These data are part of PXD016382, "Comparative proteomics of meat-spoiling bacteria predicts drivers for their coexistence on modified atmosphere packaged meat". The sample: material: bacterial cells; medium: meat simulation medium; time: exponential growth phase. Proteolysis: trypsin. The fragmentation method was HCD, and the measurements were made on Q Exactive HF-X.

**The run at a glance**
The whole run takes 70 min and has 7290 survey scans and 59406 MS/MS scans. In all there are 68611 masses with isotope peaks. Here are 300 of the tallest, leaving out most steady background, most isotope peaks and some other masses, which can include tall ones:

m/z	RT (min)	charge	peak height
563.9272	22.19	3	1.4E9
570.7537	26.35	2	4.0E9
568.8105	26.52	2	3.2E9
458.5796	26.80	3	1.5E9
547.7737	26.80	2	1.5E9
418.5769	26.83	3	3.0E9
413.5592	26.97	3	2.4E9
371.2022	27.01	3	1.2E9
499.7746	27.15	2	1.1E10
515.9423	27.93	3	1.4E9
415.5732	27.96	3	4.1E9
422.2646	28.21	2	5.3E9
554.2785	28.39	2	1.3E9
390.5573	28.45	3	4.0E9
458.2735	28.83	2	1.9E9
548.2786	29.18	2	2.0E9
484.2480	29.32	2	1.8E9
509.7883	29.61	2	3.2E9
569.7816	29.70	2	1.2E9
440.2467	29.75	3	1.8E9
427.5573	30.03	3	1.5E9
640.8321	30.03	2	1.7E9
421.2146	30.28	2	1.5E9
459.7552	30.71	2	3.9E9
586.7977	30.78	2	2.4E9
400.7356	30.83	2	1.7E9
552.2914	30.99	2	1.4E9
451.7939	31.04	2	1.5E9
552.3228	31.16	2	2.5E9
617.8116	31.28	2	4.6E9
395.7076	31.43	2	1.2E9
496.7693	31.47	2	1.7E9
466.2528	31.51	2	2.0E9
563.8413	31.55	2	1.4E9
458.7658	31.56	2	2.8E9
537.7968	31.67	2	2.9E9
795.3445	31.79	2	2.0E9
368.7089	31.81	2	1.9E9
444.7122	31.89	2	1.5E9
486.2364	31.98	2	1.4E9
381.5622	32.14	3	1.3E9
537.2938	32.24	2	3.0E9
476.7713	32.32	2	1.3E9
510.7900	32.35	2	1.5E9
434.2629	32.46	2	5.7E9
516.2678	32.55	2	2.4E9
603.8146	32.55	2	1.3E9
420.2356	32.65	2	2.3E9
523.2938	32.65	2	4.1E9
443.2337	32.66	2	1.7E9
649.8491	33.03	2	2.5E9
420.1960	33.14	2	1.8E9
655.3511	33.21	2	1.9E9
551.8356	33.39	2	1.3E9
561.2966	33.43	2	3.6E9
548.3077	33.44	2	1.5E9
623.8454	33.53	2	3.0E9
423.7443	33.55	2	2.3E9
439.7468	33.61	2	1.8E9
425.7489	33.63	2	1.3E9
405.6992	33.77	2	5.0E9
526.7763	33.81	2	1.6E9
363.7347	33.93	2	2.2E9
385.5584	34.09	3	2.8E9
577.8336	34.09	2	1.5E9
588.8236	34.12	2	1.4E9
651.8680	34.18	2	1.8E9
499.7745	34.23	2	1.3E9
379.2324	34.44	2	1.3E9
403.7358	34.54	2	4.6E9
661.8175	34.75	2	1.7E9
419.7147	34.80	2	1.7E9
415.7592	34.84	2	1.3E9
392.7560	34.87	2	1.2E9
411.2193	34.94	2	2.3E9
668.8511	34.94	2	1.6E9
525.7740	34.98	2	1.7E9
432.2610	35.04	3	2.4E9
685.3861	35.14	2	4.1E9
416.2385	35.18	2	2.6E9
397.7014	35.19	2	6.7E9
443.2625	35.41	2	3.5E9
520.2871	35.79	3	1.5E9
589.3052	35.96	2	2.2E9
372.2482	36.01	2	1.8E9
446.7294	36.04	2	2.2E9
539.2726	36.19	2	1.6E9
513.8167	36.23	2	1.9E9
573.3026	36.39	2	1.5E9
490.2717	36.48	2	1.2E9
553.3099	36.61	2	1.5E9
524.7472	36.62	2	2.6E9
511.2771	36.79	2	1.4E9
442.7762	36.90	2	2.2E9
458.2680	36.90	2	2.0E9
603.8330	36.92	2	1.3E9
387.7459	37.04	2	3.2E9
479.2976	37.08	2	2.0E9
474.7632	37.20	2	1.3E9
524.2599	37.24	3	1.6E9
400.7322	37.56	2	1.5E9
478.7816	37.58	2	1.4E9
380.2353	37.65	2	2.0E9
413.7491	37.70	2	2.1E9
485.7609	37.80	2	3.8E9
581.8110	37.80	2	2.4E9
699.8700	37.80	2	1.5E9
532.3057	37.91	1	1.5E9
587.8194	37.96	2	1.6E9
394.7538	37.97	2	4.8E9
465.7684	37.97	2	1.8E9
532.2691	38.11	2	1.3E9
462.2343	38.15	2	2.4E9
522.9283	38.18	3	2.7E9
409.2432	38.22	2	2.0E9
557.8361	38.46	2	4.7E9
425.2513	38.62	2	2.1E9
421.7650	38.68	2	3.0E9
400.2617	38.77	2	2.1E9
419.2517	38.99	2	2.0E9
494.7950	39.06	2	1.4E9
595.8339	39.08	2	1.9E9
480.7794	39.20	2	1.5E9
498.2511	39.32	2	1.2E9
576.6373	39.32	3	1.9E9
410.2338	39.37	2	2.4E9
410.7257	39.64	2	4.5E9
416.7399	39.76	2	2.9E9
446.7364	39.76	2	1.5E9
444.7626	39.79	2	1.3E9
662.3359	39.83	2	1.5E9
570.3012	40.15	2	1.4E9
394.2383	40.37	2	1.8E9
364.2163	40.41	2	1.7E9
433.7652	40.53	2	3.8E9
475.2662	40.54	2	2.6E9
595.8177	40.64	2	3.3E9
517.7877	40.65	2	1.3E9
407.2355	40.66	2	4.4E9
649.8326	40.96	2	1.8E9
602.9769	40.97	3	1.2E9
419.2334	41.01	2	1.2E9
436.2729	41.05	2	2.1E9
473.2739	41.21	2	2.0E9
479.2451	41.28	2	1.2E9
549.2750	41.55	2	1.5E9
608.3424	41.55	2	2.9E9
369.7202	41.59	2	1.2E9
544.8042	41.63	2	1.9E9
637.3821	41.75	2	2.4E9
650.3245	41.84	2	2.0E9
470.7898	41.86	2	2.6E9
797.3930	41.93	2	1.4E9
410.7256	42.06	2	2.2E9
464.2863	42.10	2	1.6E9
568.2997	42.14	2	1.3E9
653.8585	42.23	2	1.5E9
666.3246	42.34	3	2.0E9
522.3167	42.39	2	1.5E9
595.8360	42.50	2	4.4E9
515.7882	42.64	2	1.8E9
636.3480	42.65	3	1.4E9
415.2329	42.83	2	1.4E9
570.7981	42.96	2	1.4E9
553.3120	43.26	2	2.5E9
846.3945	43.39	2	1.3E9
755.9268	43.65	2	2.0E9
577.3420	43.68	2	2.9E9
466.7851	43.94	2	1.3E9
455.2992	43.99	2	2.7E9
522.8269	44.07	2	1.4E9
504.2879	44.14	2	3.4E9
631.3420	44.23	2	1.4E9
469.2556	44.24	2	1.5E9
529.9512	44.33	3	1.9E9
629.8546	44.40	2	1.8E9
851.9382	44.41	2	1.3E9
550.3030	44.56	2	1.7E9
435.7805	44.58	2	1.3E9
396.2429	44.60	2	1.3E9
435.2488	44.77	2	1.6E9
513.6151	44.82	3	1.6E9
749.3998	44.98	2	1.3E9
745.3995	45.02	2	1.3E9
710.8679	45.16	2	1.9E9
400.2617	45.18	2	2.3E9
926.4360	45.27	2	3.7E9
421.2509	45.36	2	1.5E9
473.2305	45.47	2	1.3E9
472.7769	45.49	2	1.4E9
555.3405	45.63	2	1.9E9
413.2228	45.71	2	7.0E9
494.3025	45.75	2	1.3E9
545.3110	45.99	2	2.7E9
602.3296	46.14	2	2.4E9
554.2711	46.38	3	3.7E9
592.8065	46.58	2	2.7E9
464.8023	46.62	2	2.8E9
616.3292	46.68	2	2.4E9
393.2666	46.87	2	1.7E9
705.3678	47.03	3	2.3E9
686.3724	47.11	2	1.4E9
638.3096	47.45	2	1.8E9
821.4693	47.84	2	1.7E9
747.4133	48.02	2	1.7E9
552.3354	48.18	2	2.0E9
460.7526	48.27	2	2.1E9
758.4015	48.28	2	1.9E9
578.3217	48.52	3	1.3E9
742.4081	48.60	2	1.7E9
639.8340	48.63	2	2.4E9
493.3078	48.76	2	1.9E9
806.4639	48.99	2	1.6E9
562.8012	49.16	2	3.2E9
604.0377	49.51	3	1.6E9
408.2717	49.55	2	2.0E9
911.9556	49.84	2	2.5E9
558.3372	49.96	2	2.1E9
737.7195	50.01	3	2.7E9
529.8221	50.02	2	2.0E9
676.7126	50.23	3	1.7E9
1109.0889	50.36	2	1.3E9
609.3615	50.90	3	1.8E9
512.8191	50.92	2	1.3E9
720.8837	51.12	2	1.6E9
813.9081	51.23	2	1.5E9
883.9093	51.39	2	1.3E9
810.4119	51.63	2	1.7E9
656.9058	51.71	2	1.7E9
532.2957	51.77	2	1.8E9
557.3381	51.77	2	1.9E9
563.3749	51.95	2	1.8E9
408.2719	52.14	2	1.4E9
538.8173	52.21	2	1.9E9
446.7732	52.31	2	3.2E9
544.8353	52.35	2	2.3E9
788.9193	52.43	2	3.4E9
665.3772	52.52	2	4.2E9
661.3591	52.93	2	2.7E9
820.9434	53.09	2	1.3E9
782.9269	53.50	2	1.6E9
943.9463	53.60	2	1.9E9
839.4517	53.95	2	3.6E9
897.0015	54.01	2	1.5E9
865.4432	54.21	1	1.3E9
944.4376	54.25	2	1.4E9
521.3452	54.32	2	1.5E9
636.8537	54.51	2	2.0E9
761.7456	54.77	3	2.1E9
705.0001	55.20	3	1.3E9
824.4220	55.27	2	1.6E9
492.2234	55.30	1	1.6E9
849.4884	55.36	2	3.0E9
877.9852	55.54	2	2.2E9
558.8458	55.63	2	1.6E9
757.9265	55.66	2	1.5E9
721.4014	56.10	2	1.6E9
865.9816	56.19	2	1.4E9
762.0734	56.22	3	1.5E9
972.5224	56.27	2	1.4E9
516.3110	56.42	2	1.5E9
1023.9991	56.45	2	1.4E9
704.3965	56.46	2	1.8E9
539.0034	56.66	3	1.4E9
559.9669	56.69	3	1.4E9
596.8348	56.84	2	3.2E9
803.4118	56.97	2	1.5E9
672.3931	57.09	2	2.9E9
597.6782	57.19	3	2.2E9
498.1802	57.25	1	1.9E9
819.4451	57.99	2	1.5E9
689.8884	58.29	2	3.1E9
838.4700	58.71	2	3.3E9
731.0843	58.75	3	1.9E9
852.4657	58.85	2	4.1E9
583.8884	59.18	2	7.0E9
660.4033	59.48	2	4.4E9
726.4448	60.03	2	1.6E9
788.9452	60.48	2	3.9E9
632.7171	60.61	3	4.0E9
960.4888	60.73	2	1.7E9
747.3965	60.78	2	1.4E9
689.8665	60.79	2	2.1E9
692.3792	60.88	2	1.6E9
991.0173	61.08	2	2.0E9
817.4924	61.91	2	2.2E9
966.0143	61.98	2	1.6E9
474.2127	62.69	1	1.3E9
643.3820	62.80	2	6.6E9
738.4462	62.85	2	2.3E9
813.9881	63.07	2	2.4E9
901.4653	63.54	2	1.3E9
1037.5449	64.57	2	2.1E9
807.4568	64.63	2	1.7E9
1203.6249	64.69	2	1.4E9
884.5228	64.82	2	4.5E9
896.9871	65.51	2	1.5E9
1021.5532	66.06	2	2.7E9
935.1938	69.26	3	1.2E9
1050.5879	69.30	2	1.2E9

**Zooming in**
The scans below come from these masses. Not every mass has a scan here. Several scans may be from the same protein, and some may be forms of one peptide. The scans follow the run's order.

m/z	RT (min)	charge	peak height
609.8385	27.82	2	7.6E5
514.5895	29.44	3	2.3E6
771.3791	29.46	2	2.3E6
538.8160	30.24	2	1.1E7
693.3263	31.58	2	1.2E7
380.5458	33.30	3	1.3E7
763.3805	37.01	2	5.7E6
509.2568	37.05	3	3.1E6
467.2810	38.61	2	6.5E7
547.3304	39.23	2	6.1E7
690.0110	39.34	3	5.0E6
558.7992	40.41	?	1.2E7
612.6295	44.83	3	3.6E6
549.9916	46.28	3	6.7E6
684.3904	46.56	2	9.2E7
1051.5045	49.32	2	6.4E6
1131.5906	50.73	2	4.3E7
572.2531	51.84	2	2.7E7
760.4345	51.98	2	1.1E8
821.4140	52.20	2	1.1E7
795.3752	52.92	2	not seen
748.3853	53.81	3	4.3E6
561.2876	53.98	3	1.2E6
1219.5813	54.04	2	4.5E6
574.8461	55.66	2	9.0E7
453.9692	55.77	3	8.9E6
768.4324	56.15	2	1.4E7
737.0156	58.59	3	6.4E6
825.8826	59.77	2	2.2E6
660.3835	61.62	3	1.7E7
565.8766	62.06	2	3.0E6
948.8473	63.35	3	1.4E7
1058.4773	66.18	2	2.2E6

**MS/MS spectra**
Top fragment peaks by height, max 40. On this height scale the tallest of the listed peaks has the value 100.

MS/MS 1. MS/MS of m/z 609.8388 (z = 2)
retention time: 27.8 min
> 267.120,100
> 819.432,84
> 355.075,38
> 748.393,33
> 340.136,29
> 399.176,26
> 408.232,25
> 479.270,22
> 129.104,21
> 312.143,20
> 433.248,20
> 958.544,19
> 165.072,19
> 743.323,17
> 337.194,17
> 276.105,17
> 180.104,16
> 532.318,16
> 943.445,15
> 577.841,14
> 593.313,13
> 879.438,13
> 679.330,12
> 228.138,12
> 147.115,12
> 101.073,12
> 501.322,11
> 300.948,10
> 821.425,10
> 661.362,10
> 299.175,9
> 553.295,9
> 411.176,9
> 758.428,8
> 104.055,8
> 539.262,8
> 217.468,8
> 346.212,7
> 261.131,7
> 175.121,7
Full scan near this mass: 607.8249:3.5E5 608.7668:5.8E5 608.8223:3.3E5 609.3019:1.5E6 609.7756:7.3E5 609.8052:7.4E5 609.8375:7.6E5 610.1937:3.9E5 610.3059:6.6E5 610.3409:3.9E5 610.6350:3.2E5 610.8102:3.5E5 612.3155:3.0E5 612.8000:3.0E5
Explained peaks:
101.073 immonium Q
104.055 immonium M
129.104 y1-H2O
147.115 y1
261.131 b2
501.322 y4
553.295 y9(2+)
577.841 precursor-CH4SO(2+)
758.428 y6
958.544 y8
Plausible peptides:
1. IM(+15.99)SLQEPTRK [90%]
From: Tryptophan--tRNA ligase (trpS, A0A1D2LWH5)

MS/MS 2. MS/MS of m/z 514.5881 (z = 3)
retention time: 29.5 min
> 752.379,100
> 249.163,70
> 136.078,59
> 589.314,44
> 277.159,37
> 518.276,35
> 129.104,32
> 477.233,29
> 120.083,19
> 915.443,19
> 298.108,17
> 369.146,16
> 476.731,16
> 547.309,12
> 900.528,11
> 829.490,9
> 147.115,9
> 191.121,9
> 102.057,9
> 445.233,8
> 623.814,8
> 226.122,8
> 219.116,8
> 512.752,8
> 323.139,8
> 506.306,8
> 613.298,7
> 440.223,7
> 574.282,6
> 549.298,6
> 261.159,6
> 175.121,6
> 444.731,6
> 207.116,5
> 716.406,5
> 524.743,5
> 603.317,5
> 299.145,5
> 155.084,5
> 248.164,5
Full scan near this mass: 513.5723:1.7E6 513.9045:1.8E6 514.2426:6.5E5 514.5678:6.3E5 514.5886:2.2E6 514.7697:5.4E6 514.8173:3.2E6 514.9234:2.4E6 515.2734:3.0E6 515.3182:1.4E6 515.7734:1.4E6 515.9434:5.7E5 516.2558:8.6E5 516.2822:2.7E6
Explained peaks: -
Plausible peptides: no peptide assigned

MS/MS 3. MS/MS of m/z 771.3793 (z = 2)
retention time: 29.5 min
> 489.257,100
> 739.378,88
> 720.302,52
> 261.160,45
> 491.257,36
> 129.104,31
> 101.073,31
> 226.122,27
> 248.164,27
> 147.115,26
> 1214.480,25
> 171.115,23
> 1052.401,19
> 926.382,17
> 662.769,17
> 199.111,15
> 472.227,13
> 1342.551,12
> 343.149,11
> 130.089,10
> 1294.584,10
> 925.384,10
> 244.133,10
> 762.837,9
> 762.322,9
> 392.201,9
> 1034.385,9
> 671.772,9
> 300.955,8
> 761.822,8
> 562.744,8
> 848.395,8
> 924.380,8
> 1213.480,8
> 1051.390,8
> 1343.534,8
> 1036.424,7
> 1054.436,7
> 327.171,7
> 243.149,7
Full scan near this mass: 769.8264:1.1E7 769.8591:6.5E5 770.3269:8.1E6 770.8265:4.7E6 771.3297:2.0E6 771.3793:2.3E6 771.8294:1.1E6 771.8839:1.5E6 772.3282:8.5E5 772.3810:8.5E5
Explained peaks:
129.104 y1-H2O
130.089 y1-NH3
147.115 y1
248.164 y2
562.744 b9(2+)
739.378 precursor-CH4SO(2+)
848.395 b7
1294.584 b11
Plausible peptides:
1. RYLNEGDM(+15.99)EAVTK [90%]
From: Riboflavin biosynthesis protein (CNY62_12475, A0A1D2KQZ9)
Further peaks fit a co-eluting peptide: TPQC(+57.02)QSC(+57.02)GMPMNK, 2+, precursor 769.83. Ions: b2 199.111, y2 261.160, b3 327.171, y3 392.201, y4 489.257, y8 924.380

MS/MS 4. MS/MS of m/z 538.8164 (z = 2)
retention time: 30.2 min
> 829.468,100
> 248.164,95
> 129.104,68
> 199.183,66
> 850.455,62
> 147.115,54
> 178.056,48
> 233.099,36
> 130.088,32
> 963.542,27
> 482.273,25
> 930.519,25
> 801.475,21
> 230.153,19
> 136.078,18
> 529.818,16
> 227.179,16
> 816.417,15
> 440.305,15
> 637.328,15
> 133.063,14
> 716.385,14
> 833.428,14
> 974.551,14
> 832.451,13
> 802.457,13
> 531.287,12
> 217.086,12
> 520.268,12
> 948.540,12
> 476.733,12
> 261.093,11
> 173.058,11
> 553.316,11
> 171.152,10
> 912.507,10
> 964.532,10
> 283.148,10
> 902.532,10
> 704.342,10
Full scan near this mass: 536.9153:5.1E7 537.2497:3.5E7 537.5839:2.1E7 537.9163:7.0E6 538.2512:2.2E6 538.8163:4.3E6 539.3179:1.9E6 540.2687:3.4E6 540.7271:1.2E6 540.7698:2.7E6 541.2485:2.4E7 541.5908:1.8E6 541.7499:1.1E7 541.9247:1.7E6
Explained peaks:
129.104 y1-H2O
130.088 y1-NH3
136.078 immonium Y
147.115 y1
199.183 a2
227.179 b2
230.153 y2-H2O
248.164 y2
440.305 b4
482.273 y8(2+)
637.328 y5
801.475 a7
829.468 b7
832.451 y7-H2O
833.428 y7-NH3
850.455 y7
912.507 b8-H2O
930.519 b8
963.542 y8
Plausible peptides:
1. LLGRPYETK [99%]
From: Riboflavin biosynthesis protein (CNY62_12475, A0A1D2KQZ9)

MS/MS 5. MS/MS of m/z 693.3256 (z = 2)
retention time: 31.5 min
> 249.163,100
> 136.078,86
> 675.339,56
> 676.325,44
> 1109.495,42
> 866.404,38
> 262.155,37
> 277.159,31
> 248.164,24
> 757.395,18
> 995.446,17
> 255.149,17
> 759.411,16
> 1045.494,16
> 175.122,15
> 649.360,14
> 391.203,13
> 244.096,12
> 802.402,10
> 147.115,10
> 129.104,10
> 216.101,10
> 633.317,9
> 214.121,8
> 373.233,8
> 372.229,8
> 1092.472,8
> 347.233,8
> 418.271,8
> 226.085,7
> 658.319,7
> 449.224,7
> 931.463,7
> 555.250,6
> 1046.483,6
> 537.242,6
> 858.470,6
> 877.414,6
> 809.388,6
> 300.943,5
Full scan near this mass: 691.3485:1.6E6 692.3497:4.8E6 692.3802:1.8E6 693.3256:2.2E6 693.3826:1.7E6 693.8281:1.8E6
Explained peaks:
129.104 y1-H2O
136.078 immonium Y
147.115 y1
216.101 internal NE-CO
226.085 internal NE-H2O
244.096 internal NE
248.164 y2
249.163 a2
277.159 b2
347.233 y3
391.203 b3
418.271 y4
555.250 y10(2+)
802.402 y8-CH4SO
809.388 y7
866.404 y8
995.446 y9
1045.494 y10-CH4SO
1092.472 y10-NH3
1109.495 y10
Plausible peptides:
1. YLNEGDM(+15.99)EAVTK [99%]
From: Riboflavin biosynthesis protein (CNY62_12475, A0A1D2KQZ9)

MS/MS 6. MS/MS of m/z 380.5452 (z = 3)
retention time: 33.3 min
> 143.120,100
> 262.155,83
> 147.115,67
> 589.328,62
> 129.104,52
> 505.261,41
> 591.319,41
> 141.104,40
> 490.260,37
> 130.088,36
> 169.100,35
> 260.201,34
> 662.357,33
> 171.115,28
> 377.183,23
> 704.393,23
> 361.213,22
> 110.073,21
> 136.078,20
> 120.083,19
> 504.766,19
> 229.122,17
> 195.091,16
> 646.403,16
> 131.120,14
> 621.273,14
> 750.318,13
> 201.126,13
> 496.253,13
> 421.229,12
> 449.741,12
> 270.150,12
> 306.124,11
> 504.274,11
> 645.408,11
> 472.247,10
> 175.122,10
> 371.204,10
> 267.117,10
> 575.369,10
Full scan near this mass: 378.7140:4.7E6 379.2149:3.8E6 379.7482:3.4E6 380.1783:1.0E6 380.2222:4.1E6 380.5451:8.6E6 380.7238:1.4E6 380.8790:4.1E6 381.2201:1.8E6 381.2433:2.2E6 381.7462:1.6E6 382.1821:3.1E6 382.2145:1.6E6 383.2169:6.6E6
Explained peaks:
110.073 immonium H
129.104 y1-H2O
130.088 y1-NH3
147.115 y1
260.201 y2
421.229 y7(2+)
449.741 y8(2+)
504.274 y4
504.766 y9-H2O(2+)
505.261 b5-H2O
704.393 y6
Plausible peptides:
1. LQGHSLDELK [99%]
From: Amino acid permease (CNY62_09450, A0A1D2KMQ0)

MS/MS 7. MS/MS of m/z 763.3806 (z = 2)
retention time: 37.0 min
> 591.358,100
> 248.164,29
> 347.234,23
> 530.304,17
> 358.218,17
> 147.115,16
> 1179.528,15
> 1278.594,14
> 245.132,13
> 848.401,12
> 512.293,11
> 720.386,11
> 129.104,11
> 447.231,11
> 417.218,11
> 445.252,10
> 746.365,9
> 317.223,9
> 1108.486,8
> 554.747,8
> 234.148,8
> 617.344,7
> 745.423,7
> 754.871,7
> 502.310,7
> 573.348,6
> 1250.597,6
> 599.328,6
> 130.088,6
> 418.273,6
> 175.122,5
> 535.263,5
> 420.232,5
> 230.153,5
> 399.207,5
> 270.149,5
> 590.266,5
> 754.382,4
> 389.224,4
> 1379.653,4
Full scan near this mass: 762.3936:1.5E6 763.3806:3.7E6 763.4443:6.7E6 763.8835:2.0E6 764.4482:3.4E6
Relative to scan 3, the neutral mass is about 16.00 Da lighter. The peaks in common include that scan's b7, y1 and y2. Shifted by that mass, divided by the ion's charge: scan 3's b9(2+) to 554.747, b11 to 1278.594.
Explained peaks:
129.104 y1-H2O
130.088 y1-NH3
147.115 y1
230.153 y2-H2O
248.164 y2
347.234 y3
418.273 y4
554.747 b9(2+)
590.266 b10(2+)
754.382 precursor-H2O(2+)
754.871 precursor-NH3(2+)
848.401 b7
1108.486 b9
1179.528 b10
1250.597 a11
1278.594 b11
1379.653 b12
Plausible peptides:
1. RYLNEGDMEAVTK [90%]
From: Riboflavin biosynthesis protein (CNY62_12475, A0A1D2KQZ9)

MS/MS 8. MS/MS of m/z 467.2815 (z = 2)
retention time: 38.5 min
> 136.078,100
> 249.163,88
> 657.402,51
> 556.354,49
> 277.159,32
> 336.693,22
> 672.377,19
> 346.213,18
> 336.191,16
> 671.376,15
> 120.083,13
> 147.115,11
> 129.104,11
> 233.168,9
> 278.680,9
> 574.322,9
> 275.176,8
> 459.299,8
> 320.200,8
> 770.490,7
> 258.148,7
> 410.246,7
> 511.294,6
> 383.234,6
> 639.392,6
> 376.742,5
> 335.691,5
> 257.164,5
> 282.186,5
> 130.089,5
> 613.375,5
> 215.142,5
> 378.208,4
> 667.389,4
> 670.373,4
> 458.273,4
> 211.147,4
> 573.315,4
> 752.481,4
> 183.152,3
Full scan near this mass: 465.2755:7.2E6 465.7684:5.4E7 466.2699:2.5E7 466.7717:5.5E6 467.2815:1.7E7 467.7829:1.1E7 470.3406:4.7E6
Explained peaks:
129.104 y1-H2O
130.089 y1-NH3
136.078 immonium Y
147.115 y1
183.152 internal PL-CO
211.147 internal PL
215.142 internal LT
249.163 a2
257.164 y2-H2O
258.148 y2-NH3
275.176 y2
277.159 b2
278.680 y5(2+)
282.186 internal PLA
320.200 y6-H2O(2+)
346.213 y3
376.742 y7-H2O(2+)
378.208 b3
383.234 internal TPLA
410.246 internal PLAQ
458.273 precursor-H2O(2+)
459.299 y4
556.354 y5
639.392 y6-H2O
657.402 y6
752.481 y7-H2O
770.490 y7
Plausible peptides:
1. YLTPLAQK [99%]
From: Riboflavin biosynthesis protein (CNY62_12475, A0A1D2KQZ9)

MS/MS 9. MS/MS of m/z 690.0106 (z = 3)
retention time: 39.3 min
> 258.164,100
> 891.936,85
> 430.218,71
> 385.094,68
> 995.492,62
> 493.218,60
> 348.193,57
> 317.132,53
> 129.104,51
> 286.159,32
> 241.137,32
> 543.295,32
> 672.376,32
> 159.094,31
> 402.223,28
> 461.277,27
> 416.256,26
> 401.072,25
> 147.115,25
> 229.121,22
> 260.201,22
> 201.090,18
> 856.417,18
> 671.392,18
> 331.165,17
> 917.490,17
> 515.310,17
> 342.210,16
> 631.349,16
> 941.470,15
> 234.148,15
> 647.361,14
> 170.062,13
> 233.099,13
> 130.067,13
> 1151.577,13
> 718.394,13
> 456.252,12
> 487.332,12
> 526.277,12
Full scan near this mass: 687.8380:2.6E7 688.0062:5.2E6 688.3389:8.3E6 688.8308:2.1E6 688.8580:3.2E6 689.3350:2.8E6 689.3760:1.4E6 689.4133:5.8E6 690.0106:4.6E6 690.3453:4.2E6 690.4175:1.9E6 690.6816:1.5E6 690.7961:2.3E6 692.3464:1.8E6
Explained peaks:
129.104 y1-H2O
147.115 y1
159.094 immonium W
258.164 a2
286.159 b2
416.256 y4
631.349 y6
856.417 y15(2+)
891.936 y16(2+)
941.470 y17(2+)
1151.577 y10
Plausible peptides:
1. WVASETDKYEEVTNPATK [90%]
From: Malonate-semialdehyde dehydrogenase (mmsA, A0A1D2LHN9)

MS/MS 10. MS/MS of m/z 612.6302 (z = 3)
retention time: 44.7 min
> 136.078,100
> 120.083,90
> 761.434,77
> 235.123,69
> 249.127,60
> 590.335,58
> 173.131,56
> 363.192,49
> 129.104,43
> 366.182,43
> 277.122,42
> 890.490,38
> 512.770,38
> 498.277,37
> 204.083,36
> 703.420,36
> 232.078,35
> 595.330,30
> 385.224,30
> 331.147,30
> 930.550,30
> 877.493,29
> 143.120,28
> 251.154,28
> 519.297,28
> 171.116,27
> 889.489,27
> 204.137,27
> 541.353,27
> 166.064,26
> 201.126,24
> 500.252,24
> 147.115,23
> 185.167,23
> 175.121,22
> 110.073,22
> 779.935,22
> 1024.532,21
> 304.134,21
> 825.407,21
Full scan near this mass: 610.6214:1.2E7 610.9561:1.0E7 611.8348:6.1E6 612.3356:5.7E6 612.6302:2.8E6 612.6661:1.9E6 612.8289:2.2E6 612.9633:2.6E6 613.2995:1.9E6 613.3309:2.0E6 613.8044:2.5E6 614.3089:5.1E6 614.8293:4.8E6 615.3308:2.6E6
Explained peaks:
110.073 immonium H
120.083 immonium F
129.104 y1-H2O
147.115 y1
204.083 a2
232.078 b2
331.147 b3
498.277 y9(2+)
761.434 y7
Plausible peptides:
1. C(+57.02)AVM(+15.99)TFDPHPSMVLSK [90%]
From: Riboflavin biosynthesis protein (CNY62_12475, A0A1D2KQZ9)

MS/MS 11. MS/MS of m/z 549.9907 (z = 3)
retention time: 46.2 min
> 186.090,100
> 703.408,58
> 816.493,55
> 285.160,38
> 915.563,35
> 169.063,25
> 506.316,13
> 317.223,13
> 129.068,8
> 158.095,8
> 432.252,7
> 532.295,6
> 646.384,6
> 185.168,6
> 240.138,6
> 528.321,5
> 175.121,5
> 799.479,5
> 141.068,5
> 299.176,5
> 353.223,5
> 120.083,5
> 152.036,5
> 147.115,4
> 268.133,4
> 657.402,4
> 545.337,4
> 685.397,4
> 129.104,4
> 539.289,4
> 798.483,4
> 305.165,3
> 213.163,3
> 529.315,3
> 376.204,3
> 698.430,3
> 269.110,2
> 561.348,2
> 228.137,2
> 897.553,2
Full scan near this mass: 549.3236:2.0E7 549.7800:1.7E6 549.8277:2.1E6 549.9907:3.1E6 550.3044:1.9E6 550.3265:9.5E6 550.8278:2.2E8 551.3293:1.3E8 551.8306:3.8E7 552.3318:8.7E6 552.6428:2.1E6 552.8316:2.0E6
Explained peaks:
120.083 immonium F
147.115 y1
561.348 b5
657.402 y6
Plausible peptides:
1. KATIFLTDTPAQITK [60%]
2. anything else [40%]
From: Tryptophan--tRNA ligase (trpS, A0A1D2LWH5), if the peptide is right

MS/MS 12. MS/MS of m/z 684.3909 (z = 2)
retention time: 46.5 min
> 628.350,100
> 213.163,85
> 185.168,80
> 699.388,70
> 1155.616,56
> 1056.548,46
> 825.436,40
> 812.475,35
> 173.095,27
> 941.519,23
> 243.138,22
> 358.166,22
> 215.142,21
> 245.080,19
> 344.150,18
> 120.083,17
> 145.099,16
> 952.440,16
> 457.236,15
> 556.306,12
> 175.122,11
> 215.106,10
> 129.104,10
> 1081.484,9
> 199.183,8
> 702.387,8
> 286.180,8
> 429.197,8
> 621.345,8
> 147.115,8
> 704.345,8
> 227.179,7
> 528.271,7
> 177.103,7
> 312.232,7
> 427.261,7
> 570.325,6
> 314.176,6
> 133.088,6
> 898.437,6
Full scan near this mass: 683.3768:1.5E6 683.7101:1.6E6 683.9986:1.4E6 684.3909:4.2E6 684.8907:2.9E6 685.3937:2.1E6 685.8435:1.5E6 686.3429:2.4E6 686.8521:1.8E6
Explained peaks:
175.122 y1
185.168 a2
213.163 b2
215.106 internal VD
215.142 internal EL-CO
243.138 internal EL
245.080 internal DE
312.232 b3
314.176 internal VVD
344.150 internal VDE
358.166 internal DEL
427.261 b4
457.236 internal VDEL
556.306 b5
628.350 y5
699.388 y6
812.475 y7
941.519 y8
1056.548 y9
1155.616 y10
Plausible peptides:
1. IVVDELAPVQER [99%]
From: Tryptophan--tRNA ligase (trpS, A0A1D2LWH5)

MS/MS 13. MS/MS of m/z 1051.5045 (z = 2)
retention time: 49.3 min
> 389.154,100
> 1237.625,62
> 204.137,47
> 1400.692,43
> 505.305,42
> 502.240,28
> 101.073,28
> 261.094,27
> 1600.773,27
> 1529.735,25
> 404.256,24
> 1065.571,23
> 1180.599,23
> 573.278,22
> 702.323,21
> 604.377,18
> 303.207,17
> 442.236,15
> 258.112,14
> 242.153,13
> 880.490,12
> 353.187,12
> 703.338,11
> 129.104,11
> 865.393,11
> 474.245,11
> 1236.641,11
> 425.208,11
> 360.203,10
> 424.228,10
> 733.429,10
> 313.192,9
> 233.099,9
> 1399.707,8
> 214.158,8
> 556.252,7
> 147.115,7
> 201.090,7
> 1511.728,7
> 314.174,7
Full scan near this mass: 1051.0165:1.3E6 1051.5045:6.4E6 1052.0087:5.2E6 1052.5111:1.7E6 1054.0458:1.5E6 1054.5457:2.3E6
Explained peaks:
101.073 immonium Q
129.104 y1-H2O
147.115 y1
201.090 internal AE
204.137 y2
214.158 internal QL-CO
233.099 a2
242.153 internal QL
258.112 internal EQ
261.094 b2
303.207 y3
313.192 internal QLA
314.174 internal LAE
389.154 b3
404.256 y4
442.236 internal EQLA
474.245 a4
502.240 b4
505.305 y5
556.252 b5-NH3
573.278 b5
604.377 y6
702.323 b6
865.393 b7
880.490 y8
1065.571 y10
1180.599 y11
1237.625 y12
1400.692 y13
1511.728 y14-H2O
1529.735 y14
1600.773 y15
Plausible peptides:
1. MEQLAEYGN(+0.98)GQFEVTTVGK [99%]
From: Riboflavin biosynthesis protein (CNY62_12475, A0A1D2KQZ9)

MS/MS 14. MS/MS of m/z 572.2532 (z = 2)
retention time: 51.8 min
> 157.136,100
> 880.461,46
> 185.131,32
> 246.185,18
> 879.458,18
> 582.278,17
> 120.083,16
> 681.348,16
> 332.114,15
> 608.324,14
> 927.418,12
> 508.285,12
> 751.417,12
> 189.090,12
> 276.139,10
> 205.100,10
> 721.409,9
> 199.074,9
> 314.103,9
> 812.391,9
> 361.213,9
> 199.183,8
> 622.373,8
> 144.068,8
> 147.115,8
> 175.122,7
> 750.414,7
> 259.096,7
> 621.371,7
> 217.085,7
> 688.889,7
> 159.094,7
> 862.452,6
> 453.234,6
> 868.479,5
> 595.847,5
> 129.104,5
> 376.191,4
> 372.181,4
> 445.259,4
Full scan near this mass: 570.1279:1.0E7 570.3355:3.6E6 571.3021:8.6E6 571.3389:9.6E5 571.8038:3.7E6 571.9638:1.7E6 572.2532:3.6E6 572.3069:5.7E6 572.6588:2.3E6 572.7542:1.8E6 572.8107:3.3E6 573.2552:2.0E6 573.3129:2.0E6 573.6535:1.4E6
Explained peaks:
120.083 immonium F
175.122 y1
189.090 a2
199.074 b2-H2O
217.085 b2
314.103 b3-H2O
332.114 b3
453.234 y3
582.278 y4
681.348 y5
812.391 y6
927.418 y7
Plausible peptides:
1. DTDMVEMFR [99%]
From: DUF1456 domain-containing protein (BTBSAS_50117, A0A1D2LB35)

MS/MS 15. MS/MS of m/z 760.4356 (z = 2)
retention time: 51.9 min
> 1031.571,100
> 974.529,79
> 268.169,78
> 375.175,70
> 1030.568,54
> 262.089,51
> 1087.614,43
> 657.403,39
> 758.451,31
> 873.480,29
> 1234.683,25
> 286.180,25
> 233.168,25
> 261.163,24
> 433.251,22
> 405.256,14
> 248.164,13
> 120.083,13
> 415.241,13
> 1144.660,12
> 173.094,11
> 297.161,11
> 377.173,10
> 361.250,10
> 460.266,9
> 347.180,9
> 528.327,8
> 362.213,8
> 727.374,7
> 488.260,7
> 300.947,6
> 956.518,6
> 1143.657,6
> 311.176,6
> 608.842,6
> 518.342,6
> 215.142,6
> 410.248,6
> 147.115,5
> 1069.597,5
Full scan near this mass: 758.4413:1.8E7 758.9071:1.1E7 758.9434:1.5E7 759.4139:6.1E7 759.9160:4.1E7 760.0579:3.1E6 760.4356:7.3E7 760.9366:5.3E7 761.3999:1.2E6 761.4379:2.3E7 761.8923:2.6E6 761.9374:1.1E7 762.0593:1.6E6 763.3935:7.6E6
Explained peaks:
120.083 immonium F
147.115 y1
173.094 b2
215.142 internal TI
233.168 internal IF-CO
248.164 y2
261.163 internal IF
268.169 b3-H2O
286.180 b3
297.161 internal PAQ
361.250 y3
362.213 internal TIF
405.256 a4
410.248 internal PAQI
415.241 b4-H2O
433.251 b4
528.327 b5-H2O
608.842 y11-H2O(2+)
657.403 y6
758.451 y7
873.480 y8
956.518 y9-H2O
974.529 y9
1069.597 y10-H2O
1087.614 y10
1234.683 y11
Plausible peptides:
1. ATIFLTDTPAQITK [99%]
From: Tryptophan--tRNA ligase (trpS, A0A1D2LWH5)

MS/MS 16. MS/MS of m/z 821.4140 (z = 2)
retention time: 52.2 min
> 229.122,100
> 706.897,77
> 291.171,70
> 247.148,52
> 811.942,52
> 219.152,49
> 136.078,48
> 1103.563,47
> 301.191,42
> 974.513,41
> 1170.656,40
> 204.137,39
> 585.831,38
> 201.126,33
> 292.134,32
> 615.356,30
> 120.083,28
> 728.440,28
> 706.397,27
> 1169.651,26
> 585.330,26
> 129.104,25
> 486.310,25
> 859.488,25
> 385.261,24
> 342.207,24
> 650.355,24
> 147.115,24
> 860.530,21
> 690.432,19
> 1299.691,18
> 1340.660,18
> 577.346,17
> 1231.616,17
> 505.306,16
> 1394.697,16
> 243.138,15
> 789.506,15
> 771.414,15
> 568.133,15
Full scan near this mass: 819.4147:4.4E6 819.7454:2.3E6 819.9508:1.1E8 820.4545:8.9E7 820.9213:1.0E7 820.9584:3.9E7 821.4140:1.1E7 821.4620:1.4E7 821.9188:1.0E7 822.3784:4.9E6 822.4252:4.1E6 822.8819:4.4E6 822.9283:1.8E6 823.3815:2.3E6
Explained peaks: -
Plausible peptides: no peptide assigned

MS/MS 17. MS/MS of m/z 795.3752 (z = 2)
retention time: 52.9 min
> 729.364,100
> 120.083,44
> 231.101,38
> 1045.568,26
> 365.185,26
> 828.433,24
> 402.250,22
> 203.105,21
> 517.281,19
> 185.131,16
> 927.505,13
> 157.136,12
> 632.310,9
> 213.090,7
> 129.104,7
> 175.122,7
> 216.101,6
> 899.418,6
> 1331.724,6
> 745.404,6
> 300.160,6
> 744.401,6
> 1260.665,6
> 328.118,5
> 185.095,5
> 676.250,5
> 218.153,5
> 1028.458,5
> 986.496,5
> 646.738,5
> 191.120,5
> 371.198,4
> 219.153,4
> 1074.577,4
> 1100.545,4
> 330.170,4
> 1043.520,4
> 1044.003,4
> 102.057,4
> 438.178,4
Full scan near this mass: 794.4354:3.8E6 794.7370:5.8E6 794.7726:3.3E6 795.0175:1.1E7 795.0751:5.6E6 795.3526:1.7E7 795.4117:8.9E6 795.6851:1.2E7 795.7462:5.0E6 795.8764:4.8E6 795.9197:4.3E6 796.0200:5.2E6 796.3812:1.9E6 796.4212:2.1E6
Explained peaks: -
Plausible peptides: unassigned

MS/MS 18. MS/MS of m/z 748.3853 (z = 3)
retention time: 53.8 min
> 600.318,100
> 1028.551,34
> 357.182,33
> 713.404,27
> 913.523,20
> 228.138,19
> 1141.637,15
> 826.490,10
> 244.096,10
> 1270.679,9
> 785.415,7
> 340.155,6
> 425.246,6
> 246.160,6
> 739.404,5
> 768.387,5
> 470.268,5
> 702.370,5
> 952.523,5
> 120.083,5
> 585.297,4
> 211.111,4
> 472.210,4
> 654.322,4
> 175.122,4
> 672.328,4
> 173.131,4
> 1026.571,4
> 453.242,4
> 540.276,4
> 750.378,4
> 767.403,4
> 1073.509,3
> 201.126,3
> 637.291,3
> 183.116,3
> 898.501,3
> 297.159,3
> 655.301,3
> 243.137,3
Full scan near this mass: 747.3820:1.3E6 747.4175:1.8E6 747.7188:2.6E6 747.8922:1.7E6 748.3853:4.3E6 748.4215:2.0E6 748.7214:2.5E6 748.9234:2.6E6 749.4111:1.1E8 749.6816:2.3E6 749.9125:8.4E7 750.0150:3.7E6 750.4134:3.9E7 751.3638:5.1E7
Explained peaks:
120.083 immonium F
211.111 y3-H2O(2+)
297.159 b3-NH3
702.370 b7
1073.509 y8
Plausible peptides:
1. KNAGMTVPAQGLFLDC(+57.02)VEYK with an M+2 precursor [45%]
2. anything else [55%]
From: tRNA pseudouridine synthase A (truA, A0A1D2L4Q8), if the peptide is right

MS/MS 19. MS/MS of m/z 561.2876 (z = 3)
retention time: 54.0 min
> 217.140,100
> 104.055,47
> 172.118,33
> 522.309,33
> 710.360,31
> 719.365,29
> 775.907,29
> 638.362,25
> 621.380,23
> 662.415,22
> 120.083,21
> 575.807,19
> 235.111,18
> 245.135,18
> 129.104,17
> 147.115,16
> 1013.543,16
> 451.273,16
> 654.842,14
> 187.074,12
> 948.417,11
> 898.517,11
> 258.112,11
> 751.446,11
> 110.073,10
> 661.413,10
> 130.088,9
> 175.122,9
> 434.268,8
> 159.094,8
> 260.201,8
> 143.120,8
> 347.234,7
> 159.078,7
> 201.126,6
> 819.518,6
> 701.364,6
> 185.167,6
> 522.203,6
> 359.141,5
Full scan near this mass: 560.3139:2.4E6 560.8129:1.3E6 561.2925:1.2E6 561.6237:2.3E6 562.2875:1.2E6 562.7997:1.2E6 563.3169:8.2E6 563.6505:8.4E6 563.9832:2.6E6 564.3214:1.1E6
Explained peaks:
104.055 immonium M
110.073 immonium H
120.083 immonium F
129.104 y1-H2O
130.088 y1-NH3
147.115 y1
159.078 internal GT
187.074 internal EG
201.126 internal SL
217.140 a2
235.111 internal FS
245.135 b2
260.201 y2
347.234 y3
434.268 y4
575.807 y10(2+)
638.362 y6
654.842 y12(2+)
710.360 y13-H2O(2+)
719.365 y13(2+)
751.446 y7
775.907 y14(2+)
898.517 y8
1013.543 y9
Plausible peptides:
1. MLEGTHDFLGFSSLK [99%]
From: tRNA pseudouridine synthase A (truA, A0A1D2L4Q8)
Further peaks fit a co-eluting peptide: DFQNEKDALVAYLR, 3+, precursor 561.30. Ions: y1 175.122, y3 451.273, y4 522.309, y5 621.380, b8 948.417

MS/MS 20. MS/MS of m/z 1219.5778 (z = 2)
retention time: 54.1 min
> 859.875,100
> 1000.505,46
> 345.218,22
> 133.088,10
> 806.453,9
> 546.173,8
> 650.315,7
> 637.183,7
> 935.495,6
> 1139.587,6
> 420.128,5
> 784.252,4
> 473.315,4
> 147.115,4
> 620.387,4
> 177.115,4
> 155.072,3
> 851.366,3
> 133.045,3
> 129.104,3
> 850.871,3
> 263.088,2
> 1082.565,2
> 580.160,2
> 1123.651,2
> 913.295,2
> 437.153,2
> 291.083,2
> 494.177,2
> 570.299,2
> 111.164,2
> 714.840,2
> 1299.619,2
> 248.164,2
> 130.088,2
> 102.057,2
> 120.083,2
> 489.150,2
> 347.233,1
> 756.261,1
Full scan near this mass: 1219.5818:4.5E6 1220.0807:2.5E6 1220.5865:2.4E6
Explained peaks:
120.083 immonium F
130.088 y1-NH3
147.115 y1
347.233 y3
Plausible peptides:
1. FQEDNDC(+57.02)IFC(+57.02)VVDQHAITVK [60%]
2. anything else [40%]
From: Tryptophan--tRNA ligase (trpS, A0A1D2LWH5), if the peptide is right

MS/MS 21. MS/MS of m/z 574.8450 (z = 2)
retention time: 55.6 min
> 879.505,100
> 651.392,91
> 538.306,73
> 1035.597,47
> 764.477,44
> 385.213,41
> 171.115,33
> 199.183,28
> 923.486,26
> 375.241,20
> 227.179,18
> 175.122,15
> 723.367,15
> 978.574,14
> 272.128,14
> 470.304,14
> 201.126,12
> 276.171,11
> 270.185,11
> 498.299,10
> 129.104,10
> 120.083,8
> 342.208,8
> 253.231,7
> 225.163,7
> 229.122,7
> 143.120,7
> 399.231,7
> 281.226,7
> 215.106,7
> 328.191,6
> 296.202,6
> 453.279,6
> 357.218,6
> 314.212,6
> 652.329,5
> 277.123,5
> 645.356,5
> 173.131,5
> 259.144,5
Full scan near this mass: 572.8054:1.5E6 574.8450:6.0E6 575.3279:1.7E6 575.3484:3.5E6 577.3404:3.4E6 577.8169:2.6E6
Explained peaks:
143.120 a2
171.115 b2
173.131 internal VT-CO
175.122 y1
199.183 internal IL-CO
201.126 internal VT
215.106 internal VD
227.179 internal IL
229.122 internal DI
259.144 y2-NH3
270.185 b3
272.128 internal GVD
276.171 y2
328.191 internal VDI
342.208 internal DIL
357.218 a4
375.241 y3
385.213 b4
470.304 a5
498.299 b5
538.306 y4
651.392 y5
764.477 y6
879.505 y7
978.574 y8
1035.597 y9
Plausible peptides:
1. LGVDILYVTR [99%]
From: Riboflavin biosynthesis protein (CNY62_12475, A0A1D2KQZ9)

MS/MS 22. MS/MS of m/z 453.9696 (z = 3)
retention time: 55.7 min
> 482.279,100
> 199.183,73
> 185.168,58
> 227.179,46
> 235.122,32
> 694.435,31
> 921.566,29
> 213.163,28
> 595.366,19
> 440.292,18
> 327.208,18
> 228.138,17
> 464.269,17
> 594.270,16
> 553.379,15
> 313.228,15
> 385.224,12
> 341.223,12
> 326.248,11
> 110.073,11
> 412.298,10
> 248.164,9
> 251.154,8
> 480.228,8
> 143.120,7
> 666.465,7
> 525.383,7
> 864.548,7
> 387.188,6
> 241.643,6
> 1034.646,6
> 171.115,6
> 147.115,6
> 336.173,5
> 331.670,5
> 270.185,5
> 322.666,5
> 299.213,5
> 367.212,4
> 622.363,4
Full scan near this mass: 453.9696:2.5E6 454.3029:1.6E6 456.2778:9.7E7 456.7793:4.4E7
Explained peaks:
110.073 immonium H
143.120 internal LG-CO
147.115 y1
171.115 internal LG
185.168 internal LV-CO
199.183 a2
213.163 internal LV
227.179 b2
228.138 internal LGG
235.122 internal PH
241.643 y4(2+)
248.164 y2
270.185 internal VLG
326.248 b3
327.208 internal VLGG
336.173 internal PHT
341.223 internal LGGI
367.212 y3-H2O
385.224 y3
464.269 y4-H2O
482.279 y4
525.383 a6
553.379 b6
595.366 y5
666.465 b7
694.435 y6
864.548 y8
921.566 y9
1034.646 y10
Plausible peptides:
1. LLVLGGIVIPHTK [99%]
From: 2-C-methyl-D-erythritol 2,4-cyclodiphosphate synthase (ispF, A0A1D2JVB8)

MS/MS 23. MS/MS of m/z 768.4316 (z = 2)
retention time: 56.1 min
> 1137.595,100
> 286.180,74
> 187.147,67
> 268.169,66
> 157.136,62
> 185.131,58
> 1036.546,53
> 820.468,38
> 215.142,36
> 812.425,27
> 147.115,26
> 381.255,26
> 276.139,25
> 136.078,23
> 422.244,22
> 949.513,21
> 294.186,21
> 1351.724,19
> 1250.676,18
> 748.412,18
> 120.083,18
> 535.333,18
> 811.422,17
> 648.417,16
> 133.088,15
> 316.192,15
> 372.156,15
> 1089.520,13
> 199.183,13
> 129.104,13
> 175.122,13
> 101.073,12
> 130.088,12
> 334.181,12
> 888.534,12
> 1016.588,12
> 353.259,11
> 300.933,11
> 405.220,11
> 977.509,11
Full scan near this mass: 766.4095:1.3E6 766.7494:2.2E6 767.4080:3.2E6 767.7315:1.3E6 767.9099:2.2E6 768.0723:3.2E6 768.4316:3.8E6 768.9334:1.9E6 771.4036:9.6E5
Explained peaks:
101.073 immonium Q
120.083 immonium F
129.104 y1-H2O
130.088 y1-NH3
147.115 y1
157.136 a2
185.131 b2
187.147 internal IT-CO
215.142 internal IT
268.169 b3-H2O
276.139 internal QF
286.180 b3
294.186 y2
316.192 internal TIT
381.255 b4-H2O
405.220 y3-NH3
422.244 y3
535.333 y4
648.417 y5
820.468 y7
949.513 y8
1036.546 y9
1137.595 y10
1250.676 y11
1351.724 y12
Plausible peptides:
1. AITITSEGDLLQFK [99%]
From: tRNA pseudouridine synthase A (truA, A0A1D2L4Q8)

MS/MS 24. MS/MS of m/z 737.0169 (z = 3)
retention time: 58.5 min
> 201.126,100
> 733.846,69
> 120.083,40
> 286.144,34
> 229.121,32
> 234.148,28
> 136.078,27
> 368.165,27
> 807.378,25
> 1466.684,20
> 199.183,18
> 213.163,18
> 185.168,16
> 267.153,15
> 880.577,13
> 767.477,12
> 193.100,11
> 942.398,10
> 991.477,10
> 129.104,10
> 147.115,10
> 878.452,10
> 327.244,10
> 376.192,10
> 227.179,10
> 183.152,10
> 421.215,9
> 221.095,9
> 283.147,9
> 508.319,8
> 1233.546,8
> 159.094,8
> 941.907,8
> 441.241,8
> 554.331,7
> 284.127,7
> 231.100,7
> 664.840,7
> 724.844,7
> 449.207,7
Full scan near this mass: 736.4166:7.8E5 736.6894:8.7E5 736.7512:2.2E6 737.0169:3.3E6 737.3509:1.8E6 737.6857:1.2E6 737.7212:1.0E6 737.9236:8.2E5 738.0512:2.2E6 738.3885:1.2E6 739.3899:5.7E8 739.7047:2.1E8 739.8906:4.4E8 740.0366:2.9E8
Explained peaks:
120.083 immonium F
129.104 y1-H2O
136.078 immonium Y
147.115 y1
193.100 internal GY-CO
201.126 a2
221.095 internal GY
229.121 b2
234.148 y2
286.144 b3
368.165 internal GYF
421.215 a4
449.207 b4
724.844 y13-H2O(2+)
733.846 y13(2+)
807.378 y14(2+)
1466.684 y13
Plausible peptides:
1. DIGYFFPDTDDAFKDIDSK [90%]
From: 2-C-methyl-D-erythritol 2,4-cyclodiphosphate synthase (ispF, A0A1D2JVB8)

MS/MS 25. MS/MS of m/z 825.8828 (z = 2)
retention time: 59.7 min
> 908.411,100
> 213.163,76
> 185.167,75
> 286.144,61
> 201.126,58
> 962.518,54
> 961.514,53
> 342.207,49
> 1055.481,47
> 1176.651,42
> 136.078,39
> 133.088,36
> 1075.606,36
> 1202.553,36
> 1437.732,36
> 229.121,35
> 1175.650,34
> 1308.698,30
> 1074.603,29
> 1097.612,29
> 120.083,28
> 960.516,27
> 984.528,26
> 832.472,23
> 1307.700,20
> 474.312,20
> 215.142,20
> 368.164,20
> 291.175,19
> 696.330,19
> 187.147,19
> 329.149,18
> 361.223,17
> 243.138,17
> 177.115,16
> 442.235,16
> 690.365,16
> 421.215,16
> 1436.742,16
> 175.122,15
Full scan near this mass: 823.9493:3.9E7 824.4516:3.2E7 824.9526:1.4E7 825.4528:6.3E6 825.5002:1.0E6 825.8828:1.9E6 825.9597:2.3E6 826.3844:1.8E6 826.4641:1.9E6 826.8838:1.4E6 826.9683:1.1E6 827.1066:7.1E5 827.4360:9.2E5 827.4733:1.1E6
Relative to scan 24, this peptide measures about 558.28 Da lighter. Recurring here: that scan's b2 and b3. Shifted by that mass: scan 24's y13 to 908.411 (y8 here).
Explained peaks:
120.083 immonium F
136.078 immonium Y
201.126 a2
229.121 b2
286.144 b3
368.164 internal GYF
696.330 y6
908.411 y8
1055.481 y9
1202.553 y10
Plausible peptides:
1. DIGYFFPDTDDAFK [90%]
From: 2-C-methyl-D-erythritol 2,4-cyclodiphosphate synthase (ispF, A0A1D2JVB8)
Further peaks fit a co-eluting peptide: VDNLIIGGGLAYTFAK, 2+, precursor 826.47. Ions: b3 329.149, b4 442.235, y10 984.528, y11 1097.612

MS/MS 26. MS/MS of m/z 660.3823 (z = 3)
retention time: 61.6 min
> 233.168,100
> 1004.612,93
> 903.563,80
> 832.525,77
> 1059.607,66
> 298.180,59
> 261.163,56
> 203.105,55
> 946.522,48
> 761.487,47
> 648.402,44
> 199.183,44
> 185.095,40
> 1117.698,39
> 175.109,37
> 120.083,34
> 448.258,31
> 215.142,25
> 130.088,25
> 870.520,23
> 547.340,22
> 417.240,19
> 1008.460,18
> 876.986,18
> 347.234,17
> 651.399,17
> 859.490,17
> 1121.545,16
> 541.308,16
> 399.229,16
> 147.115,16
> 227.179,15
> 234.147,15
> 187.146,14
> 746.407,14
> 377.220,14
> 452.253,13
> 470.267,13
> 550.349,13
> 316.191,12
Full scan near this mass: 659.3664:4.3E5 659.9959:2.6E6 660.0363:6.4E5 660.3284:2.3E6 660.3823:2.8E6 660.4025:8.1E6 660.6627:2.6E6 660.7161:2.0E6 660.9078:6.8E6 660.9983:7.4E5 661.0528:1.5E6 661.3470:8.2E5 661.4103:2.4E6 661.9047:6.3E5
Explained peaks:
130.088 y1-NH3
147.115 y1
199.183 a2
227.179 b2
417.240 b7(2+)
452.253 b4-NH3
870.520 y7
876.986 y14(2+)
Plausible peptides:
1. LLNQLNHYLPWDIIVK [90%]
From: tRNA pseudouridine synthase A (truA, A0A1D2L4Q8)
Further peaks fit a co-eluting peptide: TTLTAAITTVLSK, 2+, precursor 660.40. Ions: b2 203.105, y2 234.147, b3 316.191, y3 347.234, y6 648.402, y7 761.487, y8 832.525, y9 903.563, y10 1004.612, y11 1117.698

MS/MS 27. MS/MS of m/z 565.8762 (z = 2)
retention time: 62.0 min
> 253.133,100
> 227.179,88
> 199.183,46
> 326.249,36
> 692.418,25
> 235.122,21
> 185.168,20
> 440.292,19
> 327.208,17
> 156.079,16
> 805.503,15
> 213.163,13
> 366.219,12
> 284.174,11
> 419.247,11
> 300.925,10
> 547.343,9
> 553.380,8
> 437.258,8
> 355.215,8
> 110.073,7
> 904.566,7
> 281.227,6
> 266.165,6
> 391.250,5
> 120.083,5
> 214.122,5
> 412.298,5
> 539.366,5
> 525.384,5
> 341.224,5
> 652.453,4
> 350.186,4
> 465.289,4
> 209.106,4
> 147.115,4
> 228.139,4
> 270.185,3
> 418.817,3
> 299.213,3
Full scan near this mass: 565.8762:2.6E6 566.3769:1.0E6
Against scan 22, the neutral mass is about 229.15 Da lighter. The peaks in common include scan 22's b2, b3 and b6. Moved by the same mass: that scan's y3 to 156.079 (y1 here), y4 to 253.133 (y2 here), y5 to 366.219 (y3 here), y6 to 465.289 (y4 here), y9 to 692.418 (y7 here).
Explained peaks:
110.073 immonium H
156.079 y1
185.168 internal LV-CO
199.183 a2
213.163 internal LV
227.179 b2
228.139 internal LGG
235.122 y2-H2O
253.133 y2
270.185 internal VLG
326.249 b3
327.208 internal VLGG
341.224 internal LGGI
366.219 y3
465.289 y4
525.384 a6
553.380 b6
692.418 y7
805.503 y8
904.566 y9
Plausible peptides:
1. LLVLGGIVIPH [99%]
From: 2-C-methyl-D-erythritol 2,4-cyclodiphosphate synthase (ispF, A0A1D2JVB8)

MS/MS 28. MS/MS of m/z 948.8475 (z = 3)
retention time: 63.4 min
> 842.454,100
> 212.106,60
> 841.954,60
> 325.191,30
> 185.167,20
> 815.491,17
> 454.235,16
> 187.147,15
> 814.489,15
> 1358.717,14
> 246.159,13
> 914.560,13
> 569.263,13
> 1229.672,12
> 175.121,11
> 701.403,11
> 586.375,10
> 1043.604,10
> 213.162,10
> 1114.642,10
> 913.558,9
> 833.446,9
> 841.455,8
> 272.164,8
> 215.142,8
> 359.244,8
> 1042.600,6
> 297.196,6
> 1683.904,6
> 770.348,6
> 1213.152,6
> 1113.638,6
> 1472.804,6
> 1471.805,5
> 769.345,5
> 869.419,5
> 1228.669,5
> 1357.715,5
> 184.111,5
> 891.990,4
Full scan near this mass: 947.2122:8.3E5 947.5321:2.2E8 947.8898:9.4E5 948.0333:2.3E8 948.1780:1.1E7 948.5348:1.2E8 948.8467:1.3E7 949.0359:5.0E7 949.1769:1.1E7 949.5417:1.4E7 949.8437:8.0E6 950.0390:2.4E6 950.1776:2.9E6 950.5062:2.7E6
Explained peaks: -
Plausible peptides: no reliable match

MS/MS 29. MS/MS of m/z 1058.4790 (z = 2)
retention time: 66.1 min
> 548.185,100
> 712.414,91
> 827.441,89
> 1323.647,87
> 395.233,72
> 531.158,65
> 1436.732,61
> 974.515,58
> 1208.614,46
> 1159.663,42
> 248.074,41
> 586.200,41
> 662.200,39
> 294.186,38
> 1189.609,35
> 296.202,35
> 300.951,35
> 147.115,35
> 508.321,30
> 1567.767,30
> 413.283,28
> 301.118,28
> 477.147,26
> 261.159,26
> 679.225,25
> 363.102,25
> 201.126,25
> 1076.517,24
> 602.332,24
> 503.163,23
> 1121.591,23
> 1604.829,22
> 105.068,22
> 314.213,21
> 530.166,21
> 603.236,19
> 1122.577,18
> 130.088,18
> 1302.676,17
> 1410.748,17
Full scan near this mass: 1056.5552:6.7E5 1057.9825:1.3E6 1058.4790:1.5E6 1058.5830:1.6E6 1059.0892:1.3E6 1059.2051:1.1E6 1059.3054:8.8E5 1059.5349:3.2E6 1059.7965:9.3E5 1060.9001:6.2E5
Explained peaks:
130.088 y1-NH3
147.115 y1
248.074 b2
294.186 y2
301.118 internal DNA
363.102 b3
395.233 y3
477.147 b4
508.321 y4
531.158 b5-NH3
548.185 b5
662.200 b6-NH3
679.225 b6
712.414 y6
827.441 y7
974.515 y8
1121.591 y9
1208.614 y10
1323.647 y11
1436.732 y12
1567.767 y13
Plausible peptides:
1. SC(+57.02)DNAMIDSFFN(+0.98)GFITFK with an M+1 precursor [90%]
From: DUF1456 domain-containing protein (BTBSAS_50117, A0A1D2LB35)

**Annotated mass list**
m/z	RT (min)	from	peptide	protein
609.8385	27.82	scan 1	IM(+15.99)SLQEPTRK	trpS
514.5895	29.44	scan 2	unassigned	-
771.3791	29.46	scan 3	RYLNEGDM(+15.99)EAVTK	Riboflavin biosynthesis protein (A0A1D2KQZ9)
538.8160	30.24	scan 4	LLGRPYETK	Riboflavin biosynthesis protein (A0A1D2KQZ9)
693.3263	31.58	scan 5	YLNEGDM(+15.99)EAVTK	Riboflavin biosynthesis protein (A0A1D2KQZ9)
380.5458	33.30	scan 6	LQGHSLDELK	Amino acid permease (A0A1D2KMQ0)
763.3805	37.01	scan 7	RYLNEGDMEAVTK	Riboflavin biosynthesis protein (A0A1D2KQZ9)
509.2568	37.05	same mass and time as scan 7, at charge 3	RYLNEGDMEAVTK	Riboflavin biosynthesis protein (A0A1D2KQZ9)
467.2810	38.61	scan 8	YLTPLAQK	Riboflavin biosynthesis protein (A0A1D2KQZ9)
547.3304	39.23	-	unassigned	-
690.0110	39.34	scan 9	WVASETDKYEEVTNPATK	mmsA
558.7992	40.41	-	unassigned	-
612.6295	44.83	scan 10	C(+57.02)AVM(+15.99)TFDPHPSMVLSK	Riboflavin biosynthesis protein (A0A1D2KQZ9)
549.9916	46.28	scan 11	KATIFLTDTPAQITK (uncertain)	trpS, if the peptide is right
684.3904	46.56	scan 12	IVVDELAPVQER	trpS
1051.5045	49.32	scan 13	MEQLAEYGN(+0.98)GQFEVTTVGK	Riboflavin biosynthesis protein (A0A1D2KQZ9)
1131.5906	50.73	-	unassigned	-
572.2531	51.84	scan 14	DTDMVEMFR	DUF1456 domain-containing protein (A0A1D2LB35)
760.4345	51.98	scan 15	ATIFLTDTPAQITK	trpS
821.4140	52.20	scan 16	unassigned	-
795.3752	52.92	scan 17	unassigned	-
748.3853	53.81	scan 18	KNAGMTVPAQGLFLDC(+57.02)VEYK with an M+2 precursor (only a guess)	truA, if the peptide is right
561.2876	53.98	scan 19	MLEGTHDFLGFSSLK	truA
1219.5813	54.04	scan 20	FQEDNDC(+57.02)IFC(+57.02)VVDQHAITVK (uncertain)	trpS, if the peptide is right
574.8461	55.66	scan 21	LGVDILYVTR	Riboflavin biosynthesis protein (A0A1D2KQZ9)
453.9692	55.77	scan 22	LLVLGGIVIPHTK	ispF
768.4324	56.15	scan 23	AITITSEGDLLQFK	truA
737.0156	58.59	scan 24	DIGYFFPDTDDAFKDIDSK	ispF
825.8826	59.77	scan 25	DIGYFFPDTDDAFK	ispF
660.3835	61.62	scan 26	LLNQLNHYLPWDIIVK	truA
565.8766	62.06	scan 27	LLVLGGIVIPH	ispF
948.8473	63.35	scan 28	unassigned	-
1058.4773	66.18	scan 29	SC(+57.02)DNAMIDSFFN(+0.98)GFITFK with an M+1 precursor	DUF1456 domain-containing protein (A0A1D2LB35)

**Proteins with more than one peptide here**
- Scans 1, 12 and 15: 3 peptides of Tryptophan--tRNA ligase (trpS, A0A1D2LWH5). These scans cover residues 184-193, 203-216 and 276-287 of its 328 residues. Scans 11 and 20 may belong here too.
- Scans 3, 4, 5, 7, 8, 10, 13 and 21: 7 peptides of Riboflavin biosynthesis protein (CNY62_12475, A0A1D2KQZ9). These scans cover residues 52-67, 74-81, 88-97, 139-157 and 172-193 of its 316 residues.
- Scans 14 and 29: 2 peptides of DUF1456 domain-containing protein (BTBSAS_50117, A0A1D2LB35). These scans cover residues 18-26 and 60-77 of its 166 residues.
- Scans 19, 23 and 26: 3 peptides of tRNA pseudouridine synthase A (truA, A0A1D2L4Q8). These scans cover residues 76-91, 147-161 and 173-186 of its 246 residues. Scan 18 may belong here too.
- Scans 22, 24, 25 and 27: 4 peptides of 2-C-methyl-D-erythritol 2,4-cyclodiphosphate synthase (ispF, A0A1D2JVB8). These scans cover residues 19-31 and 58-76 of its 158 residues.